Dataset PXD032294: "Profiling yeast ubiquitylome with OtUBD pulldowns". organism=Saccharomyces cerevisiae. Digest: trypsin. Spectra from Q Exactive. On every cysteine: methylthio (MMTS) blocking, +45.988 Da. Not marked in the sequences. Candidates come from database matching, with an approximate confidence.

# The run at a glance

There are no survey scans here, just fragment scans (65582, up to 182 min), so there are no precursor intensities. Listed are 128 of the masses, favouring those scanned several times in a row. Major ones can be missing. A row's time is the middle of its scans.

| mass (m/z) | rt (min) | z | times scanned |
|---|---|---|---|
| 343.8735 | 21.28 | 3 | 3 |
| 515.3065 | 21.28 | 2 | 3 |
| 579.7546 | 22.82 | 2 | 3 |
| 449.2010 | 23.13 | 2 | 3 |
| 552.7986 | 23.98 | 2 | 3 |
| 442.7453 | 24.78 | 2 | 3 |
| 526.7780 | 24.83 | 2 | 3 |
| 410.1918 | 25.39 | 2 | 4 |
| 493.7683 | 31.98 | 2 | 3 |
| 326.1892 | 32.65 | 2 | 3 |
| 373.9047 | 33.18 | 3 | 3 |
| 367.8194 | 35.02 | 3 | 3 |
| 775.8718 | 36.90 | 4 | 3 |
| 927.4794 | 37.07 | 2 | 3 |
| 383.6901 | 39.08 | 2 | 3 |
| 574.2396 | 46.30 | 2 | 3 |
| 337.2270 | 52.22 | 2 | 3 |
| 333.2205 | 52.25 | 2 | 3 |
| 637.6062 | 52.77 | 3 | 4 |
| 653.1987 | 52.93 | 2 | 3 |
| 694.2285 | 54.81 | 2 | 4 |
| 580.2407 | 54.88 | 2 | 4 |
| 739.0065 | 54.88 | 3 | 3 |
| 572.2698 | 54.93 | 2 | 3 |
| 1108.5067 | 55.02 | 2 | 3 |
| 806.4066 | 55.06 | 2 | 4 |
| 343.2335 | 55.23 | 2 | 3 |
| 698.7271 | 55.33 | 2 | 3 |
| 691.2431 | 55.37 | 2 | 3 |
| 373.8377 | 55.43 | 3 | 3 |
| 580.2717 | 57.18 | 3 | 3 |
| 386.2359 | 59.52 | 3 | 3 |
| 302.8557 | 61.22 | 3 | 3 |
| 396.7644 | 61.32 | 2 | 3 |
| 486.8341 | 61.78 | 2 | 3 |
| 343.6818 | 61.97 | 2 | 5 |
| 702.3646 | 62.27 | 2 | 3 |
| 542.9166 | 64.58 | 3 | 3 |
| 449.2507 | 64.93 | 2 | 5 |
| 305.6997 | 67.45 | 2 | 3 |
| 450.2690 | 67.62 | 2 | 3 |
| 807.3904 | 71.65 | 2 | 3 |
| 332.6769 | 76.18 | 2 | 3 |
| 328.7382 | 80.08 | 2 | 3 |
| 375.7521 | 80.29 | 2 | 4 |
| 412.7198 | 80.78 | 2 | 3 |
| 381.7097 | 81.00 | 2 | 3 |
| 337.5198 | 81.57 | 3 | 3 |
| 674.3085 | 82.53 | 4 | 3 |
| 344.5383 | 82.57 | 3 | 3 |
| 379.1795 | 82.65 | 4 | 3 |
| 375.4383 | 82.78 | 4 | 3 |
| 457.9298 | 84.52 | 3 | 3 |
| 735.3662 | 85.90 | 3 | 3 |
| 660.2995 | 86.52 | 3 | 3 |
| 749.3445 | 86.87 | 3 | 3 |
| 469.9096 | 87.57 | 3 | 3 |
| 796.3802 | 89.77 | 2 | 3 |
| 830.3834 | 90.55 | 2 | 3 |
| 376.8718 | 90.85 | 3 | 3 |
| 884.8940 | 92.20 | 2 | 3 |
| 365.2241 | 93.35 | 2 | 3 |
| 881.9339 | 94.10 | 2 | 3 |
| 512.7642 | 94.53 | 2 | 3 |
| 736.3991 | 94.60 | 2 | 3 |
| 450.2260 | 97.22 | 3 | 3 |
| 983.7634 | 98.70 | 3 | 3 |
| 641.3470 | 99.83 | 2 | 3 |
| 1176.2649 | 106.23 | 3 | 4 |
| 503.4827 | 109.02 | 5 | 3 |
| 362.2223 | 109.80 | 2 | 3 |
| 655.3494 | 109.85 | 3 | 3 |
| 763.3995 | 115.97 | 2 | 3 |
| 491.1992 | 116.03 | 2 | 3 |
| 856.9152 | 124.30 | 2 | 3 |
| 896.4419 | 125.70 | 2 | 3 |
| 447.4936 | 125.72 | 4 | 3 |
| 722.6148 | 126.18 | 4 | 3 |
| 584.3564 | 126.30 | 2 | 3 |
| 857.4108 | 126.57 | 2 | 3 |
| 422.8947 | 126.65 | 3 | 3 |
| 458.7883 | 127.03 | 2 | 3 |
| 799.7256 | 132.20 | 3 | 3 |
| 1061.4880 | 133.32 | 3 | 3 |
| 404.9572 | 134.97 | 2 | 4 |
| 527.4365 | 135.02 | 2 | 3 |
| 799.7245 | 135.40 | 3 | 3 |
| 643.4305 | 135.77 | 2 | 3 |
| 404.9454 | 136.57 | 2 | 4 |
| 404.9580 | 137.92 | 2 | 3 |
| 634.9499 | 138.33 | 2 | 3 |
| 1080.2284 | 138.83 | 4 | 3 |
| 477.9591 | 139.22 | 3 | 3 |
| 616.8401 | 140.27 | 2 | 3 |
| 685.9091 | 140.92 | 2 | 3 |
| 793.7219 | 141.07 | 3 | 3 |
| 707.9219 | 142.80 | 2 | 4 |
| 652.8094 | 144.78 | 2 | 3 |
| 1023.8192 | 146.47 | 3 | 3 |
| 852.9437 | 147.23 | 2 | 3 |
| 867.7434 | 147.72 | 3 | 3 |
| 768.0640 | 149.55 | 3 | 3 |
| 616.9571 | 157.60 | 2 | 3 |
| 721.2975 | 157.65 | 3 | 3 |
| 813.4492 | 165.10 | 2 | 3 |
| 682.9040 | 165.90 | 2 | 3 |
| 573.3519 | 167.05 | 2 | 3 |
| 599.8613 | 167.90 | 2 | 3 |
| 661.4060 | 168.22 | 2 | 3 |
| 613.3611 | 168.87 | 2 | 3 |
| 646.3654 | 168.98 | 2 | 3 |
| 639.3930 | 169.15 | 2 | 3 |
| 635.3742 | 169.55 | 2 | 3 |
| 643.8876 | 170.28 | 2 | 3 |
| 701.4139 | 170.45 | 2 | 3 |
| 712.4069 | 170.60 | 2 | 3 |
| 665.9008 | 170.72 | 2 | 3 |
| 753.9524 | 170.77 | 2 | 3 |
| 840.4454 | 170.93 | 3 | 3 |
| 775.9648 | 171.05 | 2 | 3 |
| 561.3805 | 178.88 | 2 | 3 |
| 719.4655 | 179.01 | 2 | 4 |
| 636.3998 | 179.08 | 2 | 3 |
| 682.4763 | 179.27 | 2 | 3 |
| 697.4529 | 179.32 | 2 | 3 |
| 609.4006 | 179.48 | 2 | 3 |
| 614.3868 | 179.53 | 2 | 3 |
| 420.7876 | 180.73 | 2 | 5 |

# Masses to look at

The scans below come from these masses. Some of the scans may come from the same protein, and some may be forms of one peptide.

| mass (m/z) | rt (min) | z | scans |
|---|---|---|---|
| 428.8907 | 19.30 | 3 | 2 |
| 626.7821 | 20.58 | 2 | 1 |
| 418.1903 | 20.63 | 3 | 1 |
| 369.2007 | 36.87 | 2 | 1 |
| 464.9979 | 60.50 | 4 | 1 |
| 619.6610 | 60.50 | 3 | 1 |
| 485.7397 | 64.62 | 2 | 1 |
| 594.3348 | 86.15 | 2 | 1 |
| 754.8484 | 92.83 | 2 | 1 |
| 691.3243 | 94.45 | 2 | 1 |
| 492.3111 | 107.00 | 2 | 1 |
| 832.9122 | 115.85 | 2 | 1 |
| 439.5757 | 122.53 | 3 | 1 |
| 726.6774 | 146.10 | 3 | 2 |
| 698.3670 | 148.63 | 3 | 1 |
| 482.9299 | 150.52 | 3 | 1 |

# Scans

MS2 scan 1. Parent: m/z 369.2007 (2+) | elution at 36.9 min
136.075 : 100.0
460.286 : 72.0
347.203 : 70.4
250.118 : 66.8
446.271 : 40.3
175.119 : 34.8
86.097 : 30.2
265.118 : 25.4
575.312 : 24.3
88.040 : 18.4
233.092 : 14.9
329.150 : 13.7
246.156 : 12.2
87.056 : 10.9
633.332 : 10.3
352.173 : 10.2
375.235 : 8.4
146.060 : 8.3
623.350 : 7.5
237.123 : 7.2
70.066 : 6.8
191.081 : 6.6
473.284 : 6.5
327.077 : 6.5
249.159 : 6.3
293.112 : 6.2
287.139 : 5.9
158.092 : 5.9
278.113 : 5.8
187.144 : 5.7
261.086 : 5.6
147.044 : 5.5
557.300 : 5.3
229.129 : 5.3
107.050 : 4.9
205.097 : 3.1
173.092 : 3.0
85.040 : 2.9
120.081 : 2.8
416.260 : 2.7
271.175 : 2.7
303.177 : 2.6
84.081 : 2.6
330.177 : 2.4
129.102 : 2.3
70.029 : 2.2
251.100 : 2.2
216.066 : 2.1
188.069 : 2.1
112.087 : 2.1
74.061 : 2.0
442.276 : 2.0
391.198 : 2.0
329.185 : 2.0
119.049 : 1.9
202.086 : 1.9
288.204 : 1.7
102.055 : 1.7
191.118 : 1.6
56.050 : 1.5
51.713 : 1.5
ID: none found

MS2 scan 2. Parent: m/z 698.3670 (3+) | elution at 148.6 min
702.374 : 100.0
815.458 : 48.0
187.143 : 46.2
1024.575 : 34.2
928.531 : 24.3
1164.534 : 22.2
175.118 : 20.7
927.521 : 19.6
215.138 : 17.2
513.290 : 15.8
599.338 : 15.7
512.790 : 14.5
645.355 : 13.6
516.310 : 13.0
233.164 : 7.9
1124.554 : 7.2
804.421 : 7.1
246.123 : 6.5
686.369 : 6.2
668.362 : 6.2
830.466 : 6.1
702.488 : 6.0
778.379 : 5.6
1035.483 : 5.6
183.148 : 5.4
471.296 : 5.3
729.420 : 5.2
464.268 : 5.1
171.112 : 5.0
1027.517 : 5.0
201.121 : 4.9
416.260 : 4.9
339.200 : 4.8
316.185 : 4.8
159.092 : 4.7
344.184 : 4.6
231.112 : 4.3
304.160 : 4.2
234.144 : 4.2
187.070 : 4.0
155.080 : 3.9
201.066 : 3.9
ID: ESLKEVYGEEIIGEVLER picked at isotope +1
Assignment confidence: 0.99
Protein: Adenylate cyclase (CYR1, P08678)
Annotation: 171.112: int IG, 175.118: y1, 187.070: int GE, 201.121: int SL, 304.160: y2, 516.310: y4, 645.355: y5, 668.362: b6-H2O, 686.369: b6, 702.374: y6, 815.458: y7, 1035.483: b9, 1164.534: b10

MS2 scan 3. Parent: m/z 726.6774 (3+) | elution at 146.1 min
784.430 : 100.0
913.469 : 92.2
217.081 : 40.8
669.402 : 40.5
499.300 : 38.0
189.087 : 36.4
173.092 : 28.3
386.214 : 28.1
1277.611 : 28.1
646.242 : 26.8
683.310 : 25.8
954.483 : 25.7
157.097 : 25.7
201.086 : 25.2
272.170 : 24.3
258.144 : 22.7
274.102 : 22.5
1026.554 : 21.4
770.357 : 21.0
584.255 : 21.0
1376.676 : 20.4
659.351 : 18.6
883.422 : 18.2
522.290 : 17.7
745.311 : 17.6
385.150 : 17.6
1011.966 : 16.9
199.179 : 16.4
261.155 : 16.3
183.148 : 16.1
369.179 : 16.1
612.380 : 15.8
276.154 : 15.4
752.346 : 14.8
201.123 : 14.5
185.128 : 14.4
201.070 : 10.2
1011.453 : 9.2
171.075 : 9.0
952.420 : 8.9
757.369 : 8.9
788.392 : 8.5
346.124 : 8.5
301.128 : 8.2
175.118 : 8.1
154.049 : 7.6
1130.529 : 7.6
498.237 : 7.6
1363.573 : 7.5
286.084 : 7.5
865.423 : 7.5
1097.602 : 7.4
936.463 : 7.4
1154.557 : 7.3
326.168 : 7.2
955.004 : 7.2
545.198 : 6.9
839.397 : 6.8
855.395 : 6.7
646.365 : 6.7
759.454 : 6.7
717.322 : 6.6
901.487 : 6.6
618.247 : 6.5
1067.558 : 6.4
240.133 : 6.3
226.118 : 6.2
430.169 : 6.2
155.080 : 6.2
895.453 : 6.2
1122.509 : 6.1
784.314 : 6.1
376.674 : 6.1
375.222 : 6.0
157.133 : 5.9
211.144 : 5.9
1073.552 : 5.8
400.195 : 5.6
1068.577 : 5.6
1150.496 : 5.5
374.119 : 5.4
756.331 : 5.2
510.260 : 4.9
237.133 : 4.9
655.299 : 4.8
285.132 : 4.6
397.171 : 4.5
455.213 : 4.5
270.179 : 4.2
ID: GVTDEYHVFNDLEHFVEK
Assignment confidence: 0.99
Protein: Monoglyceride lipase (YJU3, P28321)
Annotation: 157.097: b2, 240.133: b3-H2O, 258.144: b3, 276.154: y2, 375.222: y3, 522.290: y4, 659.351: y5, 757.369: y12^2, 784.314: b7-H2O, 788.392: y6, 952.420: y15-NH3^2, 1011.453: y16^2, 1130.529: y9, 1277.611: y10, 1376.676: y11

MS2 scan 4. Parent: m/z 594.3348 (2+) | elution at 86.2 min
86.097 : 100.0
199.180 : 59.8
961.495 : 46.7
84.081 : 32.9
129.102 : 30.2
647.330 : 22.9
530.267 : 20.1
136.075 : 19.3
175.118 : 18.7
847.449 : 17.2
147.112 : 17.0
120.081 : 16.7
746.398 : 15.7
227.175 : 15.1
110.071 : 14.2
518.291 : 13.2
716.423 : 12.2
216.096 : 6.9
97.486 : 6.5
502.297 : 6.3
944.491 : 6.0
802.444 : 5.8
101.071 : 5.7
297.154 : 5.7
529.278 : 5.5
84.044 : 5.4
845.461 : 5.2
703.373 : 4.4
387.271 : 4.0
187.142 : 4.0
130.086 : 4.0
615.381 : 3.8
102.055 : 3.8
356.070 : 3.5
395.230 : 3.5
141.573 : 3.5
ID: LINTVEETLR
Assignment confidence: 0.99
Protein: Late endosome and vacuole interface protein 11 (ENV11, P53246)
Annotation: 84.044: imm E-H2O, 86.097: imm L/I, 102.055: imm E, 175.118: y1, 199.180: a2, 216.096: int NT, 227.175: b2, 518.291: y4, 529.278: y9-NH3^2, 647.330: y5, 746.398: y6, 847.449: y7, 961.495: y8

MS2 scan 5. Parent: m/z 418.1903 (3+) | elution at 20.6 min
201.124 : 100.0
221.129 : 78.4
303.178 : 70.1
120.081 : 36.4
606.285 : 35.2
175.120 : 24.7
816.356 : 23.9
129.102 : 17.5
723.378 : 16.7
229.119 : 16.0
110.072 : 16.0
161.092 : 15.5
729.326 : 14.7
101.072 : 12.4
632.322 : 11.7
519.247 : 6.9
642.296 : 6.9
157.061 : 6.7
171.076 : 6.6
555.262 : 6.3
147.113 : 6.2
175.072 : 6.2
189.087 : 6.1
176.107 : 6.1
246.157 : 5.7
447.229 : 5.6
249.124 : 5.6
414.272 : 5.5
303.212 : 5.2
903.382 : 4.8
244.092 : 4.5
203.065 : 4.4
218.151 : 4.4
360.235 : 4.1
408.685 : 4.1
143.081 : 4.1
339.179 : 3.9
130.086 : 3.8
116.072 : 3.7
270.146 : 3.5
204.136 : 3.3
ID: TFTSSSSNHER
Assignment confidence: 0.99
Protein: Manganese transporter SMF1 (SMF1, P38925)
Annotation: 110.072: imm H, 120.081: imm F, 175.120: y1, 221.129: a2, 249.124: b2, 408.685: y7^2, 555.262: y4, 642.296: y5, 729.326: y6, 816.356: y7, 903.382: y8

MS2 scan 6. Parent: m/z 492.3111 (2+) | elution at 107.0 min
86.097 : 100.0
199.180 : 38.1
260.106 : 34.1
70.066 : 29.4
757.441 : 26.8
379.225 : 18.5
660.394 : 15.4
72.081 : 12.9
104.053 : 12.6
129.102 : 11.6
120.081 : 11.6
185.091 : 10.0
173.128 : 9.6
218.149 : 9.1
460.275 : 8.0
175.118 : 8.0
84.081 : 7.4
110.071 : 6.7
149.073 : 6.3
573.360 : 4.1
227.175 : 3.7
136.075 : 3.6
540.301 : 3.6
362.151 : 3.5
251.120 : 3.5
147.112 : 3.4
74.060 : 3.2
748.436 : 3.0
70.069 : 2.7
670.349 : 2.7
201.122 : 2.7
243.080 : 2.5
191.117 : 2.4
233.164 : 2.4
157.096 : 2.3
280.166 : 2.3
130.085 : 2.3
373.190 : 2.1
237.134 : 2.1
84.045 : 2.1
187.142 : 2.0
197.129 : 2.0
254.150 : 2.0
ID: LIPSILEAK
Assignment confidence: 0.99
Protein: Transcriptional regulatory protein ASH1 (ASH1, P34233)
Annotation: 70.066: imm P, 84.045: imm E-H2O, 84.081: imm K-NH3, 86.097: imm L/I, 129.102: y1-H2O, 130.085: y1-NH3, 147.112: y1, 157.096: int PS-CO, 185.091: int PS, 199.180: a2, 201.122: y2-NH3, 218.149: y2, 227.175: b2, 379.225: y7^2, 460.275: y4, 540.301: int PSILE, 573.360: y5, 660.394: y6, 757.441: y7

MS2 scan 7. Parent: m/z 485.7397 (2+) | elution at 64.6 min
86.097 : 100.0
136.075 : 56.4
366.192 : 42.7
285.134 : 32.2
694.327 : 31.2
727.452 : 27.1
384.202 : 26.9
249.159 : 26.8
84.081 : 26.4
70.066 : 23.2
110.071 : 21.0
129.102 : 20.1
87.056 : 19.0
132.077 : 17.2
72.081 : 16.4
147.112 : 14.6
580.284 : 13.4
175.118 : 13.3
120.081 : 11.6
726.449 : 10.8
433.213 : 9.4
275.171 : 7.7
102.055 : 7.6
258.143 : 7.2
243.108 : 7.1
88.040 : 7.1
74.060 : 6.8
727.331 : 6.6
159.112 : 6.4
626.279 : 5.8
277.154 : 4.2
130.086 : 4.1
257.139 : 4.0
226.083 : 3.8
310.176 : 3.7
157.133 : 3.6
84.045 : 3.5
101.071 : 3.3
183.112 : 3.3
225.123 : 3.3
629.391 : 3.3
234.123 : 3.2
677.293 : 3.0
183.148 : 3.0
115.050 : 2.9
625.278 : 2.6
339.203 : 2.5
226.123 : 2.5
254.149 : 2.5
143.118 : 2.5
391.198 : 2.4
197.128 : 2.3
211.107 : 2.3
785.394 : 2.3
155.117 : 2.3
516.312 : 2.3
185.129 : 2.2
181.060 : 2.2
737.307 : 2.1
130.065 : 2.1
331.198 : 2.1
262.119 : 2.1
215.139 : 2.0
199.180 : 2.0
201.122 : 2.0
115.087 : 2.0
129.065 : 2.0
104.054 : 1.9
ID: YLNFSGNR
Assignment confidence: 0.45
Protein: Adenylate cyclase (CYR1, P08678), if the peptide is right
Annotation: 86.097: imm L/I, 87.056: imm N, 120.081: imm F, 136.075: imm Y, 175.118: y1, 249.159: a2, 277.154: b2, 391.198: b3, 433.213: y4, 580.284: y5, 677.293: y6-NH3, 694.327: y6

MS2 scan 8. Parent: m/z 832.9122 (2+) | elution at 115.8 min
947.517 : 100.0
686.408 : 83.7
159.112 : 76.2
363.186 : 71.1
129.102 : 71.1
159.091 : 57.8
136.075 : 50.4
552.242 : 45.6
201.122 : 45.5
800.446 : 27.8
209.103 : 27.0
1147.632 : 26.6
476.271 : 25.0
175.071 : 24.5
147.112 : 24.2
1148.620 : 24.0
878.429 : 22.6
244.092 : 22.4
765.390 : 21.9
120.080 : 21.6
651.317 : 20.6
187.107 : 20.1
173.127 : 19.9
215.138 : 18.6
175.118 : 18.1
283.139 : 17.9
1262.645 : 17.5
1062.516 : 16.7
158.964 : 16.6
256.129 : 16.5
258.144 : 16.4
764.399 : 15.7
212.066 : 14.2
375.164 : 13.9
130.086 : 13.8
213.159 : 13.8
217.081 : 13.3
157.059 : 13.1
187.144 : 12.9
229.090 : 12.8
ID: SSNNDSIFNPIISEK
Assignment confidence: 0.99
Protein: Transcriptional regulatory protein ASH1 (ASH1, P34233)
Annotation: 120.080: imm F, 129.102: y1-H2O, 130.086: y1-NH3, 147.112: y1, 157.059: b2-H2O, 175.071: b2, 258.144: y2-H2O, 363.186: y3, 476.271: y4, 686.408: y6, 800.446: y7, 947.517: y8, 1147.632: y10, 1262.645: y11

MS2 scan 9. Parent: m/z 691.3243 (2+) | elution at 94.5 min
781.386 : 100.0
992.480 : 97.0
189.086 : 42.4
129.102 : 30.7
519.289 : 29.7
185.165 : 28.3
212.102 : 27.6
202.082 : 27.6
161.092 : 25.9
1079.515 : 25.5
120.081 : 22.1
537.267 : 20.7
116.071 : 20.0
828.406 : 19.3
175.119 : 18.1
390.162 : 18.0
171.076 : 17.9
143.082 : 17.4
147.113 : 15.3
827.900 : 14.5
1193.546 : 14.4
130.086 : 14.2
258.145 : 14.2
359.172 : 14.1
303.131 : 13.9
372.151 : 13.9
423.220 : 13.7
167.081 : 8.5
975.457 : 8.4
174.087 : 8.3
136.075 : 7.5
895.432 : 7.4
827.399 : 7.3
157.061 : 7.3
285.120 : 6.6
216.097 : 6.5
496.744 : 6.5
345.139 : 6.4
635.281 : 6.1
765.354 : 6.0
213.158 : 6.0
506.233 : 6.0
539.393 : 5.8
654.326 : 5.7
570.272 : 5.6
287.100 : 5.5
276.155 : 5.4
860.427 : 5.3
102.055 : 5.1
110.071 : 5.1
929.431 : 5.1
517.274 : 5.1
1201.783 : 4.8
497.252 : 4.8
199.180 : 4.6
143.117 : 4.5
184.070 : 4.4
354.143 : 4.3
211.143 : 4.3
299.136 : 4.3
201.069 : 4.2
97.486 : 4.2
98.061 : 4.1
ID: STNSPNPFNFEK
Assignment confidence: 0.99
Protein: Protein DSF2 (DSF2, P38213)
Annotation: 102.055: imm E, 120.081: imm F, 129.102: y1-H2O, 130.086: y1-NH3, 147.113: y1, 161.092: a2, 171.076: b2-H2O, 174.087: int NS-CO, 184.070: int NS-H2O, 189.086: b2, 202.082: int NS, 212.102: int PN, 216.097: int TN, 258.145: y2-H2O, 276.155: y2, 285.120: b3-H2O, 299.136: int NSP, 303.131: b3, 359.172: int NPF, 372.151: b4-H2O, 390.162: b4, 423.220: y3, 496.744: y8^2, 537.267: y4, 635.281: int PFNFE, 781.386: y6, 895.432: y7, 975.457: y8-NH3, 992.480: y8, 1079.515: y9, 1193.546: y10

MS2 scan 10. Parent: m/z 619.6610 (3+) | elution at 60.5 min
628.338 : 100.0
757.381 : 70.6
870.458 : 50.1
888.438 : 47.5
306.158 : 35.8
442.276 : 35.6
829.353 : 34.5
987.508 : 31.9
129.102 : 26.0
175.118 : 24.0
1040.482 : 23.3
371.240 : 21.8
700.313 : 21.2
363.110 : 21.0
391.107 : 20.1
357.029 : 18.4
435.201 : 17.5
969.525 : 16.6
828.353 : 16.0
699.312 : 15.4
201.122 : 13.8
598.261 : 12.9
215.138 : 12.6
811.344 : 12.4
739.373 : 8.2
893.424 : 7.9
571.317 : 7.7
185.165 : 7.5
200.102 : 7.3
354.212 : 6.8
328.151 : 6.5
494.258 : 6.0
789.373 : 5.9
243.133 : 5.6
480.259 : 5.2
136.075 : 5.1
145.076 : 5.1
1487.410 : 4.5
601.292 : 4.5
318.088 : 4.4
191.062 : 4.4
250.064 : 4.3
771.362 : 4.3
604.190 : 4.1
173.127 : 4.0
ID: DK(gg)KDSTVVIEGEAPVR
Assignment confidence: 0.45
Other candidates: DKK(gg)DSTVVIEGEAPVR (0.45)
The doubt is over which residue is modified.
Protein: Manganese transporter SMF1 (SMF1, P38925)
Annotation, taking the likeliest candidate: 173.127: int TV-CO, 175.118: y1, 201.122: int TV, 215.138: int IE-CO, 243.133: int IE, 306.158: y6-NH3^2, 354.212: y3-NH3, 371.240: y3, 442.276: y4, 494.258: b8^2, 571.317: y5, 601.292: b4, 628.338: y6, 739.373: y7-H2O, 757.381: y7, 771.362: b6-H2O, 789.373: b6, 870.458: y8, 888.438: b7, 969.525: y9, 987.508: b8

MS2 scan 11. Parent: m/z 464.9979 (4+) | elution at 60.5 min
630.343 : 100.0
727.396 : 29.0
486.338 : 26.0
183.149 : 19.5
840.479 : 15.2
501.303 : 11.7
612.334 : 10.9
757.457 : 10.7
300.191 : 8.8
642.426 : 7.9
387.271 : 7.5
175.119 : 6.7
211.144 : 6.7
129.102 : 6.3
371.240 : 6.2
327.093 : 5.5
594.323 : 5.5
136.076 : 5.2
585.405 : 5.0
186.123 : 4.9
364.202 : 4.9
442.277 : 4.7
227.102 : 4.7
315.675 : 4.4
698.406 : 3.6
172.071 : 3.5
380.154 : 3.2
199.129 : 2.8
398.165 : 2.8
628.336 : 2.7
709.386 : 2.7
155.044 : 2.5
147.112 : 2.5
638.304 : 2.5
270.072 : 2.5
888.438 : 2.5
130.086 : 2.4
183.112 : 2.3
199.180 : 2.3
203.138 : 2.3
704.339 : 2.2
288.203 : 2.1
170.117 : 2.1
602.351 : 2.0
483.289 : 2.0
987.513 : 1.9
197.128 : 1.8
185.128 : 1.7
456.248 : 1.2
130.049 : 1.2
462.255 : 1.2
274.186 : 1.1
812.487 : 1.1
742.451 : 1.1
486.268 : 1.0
ID: DKK(gg)DSTVVIEGEAPVR
Assignment confidence: 0.25
Other candidates: DK(gg)KDSTVVIEGEAPVR (0.10)
The doubt is over which residue is modified.
Protein: Manganese transporter SMF1 (SMF1, P38925), if the peptide is right
Annotation, taking the likeliest candidate: 175.119: y1, 186.123: y3^2, 227.102: b2-NH3, 274.186: y2, 371.240: y3, 442.277: y4, 486.268: b3, 628.336: y6, 888.438: b7, 987.513: b8

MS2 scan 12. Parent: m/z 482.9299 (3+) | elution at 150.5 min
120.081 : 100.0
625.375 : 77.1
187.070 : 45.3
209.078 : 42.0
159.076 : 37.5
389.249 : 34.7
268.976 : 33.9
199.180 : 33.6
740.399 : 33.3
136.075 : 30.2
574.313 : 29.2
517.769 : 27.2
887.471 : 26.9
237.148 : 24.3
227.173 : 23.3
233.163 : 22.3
ID: DALLFFDHVITR
Assignment confidence: 0.99
Protein: Adenylate cyclase (CYR1, P08678)
Annotation: 120.081: imm F, 159.076: a2, 187.070: b2, 199.180: int LL-CO, 227.173: int LL, 389.249: y3, 517.769: y8^2, 574.313: y9^2, 625.375: y5, 740.399: y6, 887.471: y7

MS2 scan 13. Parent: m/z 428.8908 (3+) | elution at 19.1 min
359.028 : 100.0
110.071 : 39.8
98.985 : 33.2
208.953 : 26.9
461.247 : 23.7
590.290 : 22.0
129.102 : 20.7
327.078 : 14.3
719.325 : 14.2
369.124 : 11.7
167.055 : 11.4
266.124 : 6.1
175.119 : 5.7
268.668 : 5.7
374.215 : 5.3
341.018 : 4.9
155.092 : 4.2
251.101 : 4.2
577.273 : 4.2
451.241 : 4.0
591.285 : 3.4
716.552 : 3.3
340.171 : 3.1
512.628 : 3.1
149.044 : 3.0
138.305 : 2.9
ID: HQGKLEESAQR picked at isotope +2
Assignment confidence: 0.99
Protein: Protein DSF2 (DSF2, P38213)
Annotation: 110.071: imm H, 175.119: y1, 266.124: b2, 374.215: y3, 451.241: b4, 461.247: y4, 590.290: y5, 719.325: y6

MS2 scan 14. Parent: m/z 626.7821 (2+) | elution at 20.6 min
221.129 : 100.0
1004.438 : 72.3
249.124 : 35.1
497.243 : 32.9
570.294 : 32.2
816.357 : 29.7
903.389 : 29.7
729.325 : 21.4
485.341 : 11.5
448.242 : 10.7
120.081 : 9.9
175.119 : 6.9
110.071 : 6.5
The same neutral mass as scan 5, at another charge and at about the same time. The peaks in common include scan 5's b2, y1, y6, y7 and y8.
ID: TFTSSSSNHER
Assignment confidence: 0.99
Protein: Manganese transporter SMF1 (SMF1, P38925)
Annotation: 110.071: imm H, 120.081: imm F, 175.119: y1, 221.129: a2, 249.124: b2, 729.325: y6, 816.357: y7, 903.389: y8, 1004.438: y9

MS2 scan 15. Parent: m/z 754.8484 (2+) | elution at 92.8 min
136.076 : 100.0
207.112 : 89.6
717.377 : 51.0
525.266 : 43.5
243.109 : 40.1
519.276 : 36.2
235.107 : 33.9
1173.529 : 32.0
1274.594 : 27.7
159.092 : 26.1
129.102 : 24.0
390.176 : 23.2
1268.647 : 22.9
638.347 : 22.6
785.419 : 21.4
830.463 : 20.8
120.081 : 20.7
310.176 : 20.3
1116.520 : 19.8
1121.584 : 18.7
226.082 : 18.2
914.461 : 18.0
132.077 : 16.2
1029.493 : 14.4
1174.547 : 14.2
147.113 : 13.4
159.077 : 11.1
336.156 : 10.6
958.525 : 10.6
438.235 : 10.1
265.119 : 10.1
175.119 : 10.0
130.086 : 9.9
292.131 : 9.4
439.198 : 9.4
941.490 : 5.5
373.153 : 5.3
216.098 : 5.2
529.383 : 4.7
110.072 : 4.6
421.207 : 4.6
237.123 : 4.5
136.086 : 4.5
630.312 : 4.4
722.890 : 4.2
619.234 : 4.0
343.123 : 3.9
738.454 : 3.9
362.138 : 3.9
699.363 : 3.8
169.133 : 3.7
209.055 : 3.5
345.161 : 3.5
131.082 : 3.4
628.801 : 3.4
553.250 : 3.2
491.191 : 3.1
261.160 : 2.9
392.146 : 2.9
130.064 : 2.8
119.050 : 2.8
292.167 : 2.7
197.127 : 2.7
ID: AYTGSDEFLSQYK
Assignment confidence: 0.99
Protein: U3 small nucleolar RNA-associated protein 8 (UTP8, P53276)
Annotation: 120.081: imm F, 129.102: y1-H2O, 130.086: y1-NH3, 131.082: int TG-CO, 136.076: imm Y, 147.113: y1, 159.077: int TG, 207.112: a2, 216.098: int SQ, 235.107: b2, 237.123: int YT-CO, 261.160: int FL, 265.119: int YT, 292.131: int QY, 292.167: y2-H2O, 310.176: y2, 336.156: b3, 392.146: int DEF, 421.207: y3-NH3, 438.235: y3, 525.266: y4, 638.347: y5, 785.419: y6, 914.461: y7, 1029.493: y8, 1116.520: y9, 1274.594: y11

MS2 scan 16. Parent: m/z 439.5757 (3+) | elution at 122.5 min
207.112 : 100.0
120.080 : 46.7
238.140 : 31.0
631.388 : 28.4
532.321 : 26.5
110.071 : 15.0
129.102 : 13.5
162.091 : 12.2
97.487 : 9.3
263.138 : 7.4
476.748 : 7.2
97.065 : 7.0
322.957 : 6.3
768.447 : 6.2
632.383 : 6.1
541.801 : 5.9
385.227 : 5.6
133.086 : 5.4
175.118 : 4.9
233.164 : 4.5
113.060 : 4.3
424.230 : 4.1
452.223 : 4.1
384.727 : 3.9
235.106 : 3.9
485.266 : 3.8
ID: SFLSNHVLRPF
Assignment confidence: 0.99
Protein: Cholinephosphotransferase 1 (CPT1, P17898)
Annotation: 110.071: imm H, 120.080: imm F, 207.112: a2, 235.106: b2, 263.138: y2, 384.727: y6^2, 452.223: int LSNH, 476.748: y8-NH3^2, 485.266: y8^2, 532.321: y4, 541.801: y9^2, 631.388: y5, 768.447: y6

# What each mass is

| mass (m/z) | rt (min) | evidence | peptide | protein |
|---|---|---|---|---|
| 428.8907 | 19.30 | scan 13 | HQGKLEESAQR picked at isotope +2 | DSF2 |
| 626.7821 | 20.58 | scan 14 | TFTSSSSNHER | SMF1 |
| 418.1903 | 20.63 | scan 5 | TFTSSSSNHER | SMF1 |
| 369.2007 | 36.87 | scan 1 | unknown | - |
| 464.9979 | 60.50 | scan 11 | DKK(gg)DSTVVIEGEAPVR (only a guess) | SMF1, if the peptide is right |
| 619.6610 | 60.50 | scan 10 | DK(gg)KDSTVVIEGEAPVR (site uncertain) | SMF1 |
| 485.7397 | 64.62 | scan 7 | YLNFSGNR (only a guess) | CYR1, if the peptide is right |
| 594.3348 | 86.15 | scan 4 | LINTVEETLR | ENV11 |
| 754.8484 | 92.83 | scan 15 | AYTGSDEFLSQYK | UTP8 |
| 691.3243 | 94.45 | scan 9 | STNSPNPFNFEK | DSF2 |
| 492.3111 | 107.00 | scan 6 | LIPSILEAK | ASH1 |
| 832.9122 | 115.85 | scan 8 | SSNNDSIFNPIISEK | ASH1 |
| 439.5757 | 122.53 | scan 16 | SFLSNHVLRPF | CPT1 |
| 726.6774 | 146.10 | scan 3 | GVTDEYHVFNDLEHFVEK | YJU3 |
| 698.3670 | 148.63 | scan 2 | ESLKEVYGEEIIGEVLER picked at isotope +1 | CYR1 |
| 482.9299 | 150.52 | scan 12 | DALLFFDHVITR | CYR1 |

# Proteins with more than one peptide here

- Scans 2 and 12: 2 peptides of Adenylate cyclase (CYR1, P08678). These scans cover residues 1838-1855 and 1964-1975 of its 2026 residues. Scan 7 may belong here too.
- Scans 5, 10 and 14: 2 peptides of Manganese transporter SMF1 (SMF1, P38925). These scans cover residues 32-58 of its 575 residues. Scan 11 may belong here too.
- Scans 6 and 8: 2 peptides of Transcriptional regulatory protein ASH1 (ASH1, P34233). These scans cover residues 264-272 and 318-332 of its 588 residues.
- Scans 9 and 13: 2 peptides of Protein DSF2 (DSF2, P38213). These scans cover residues 202-213 and 559-569 of its 736 residues.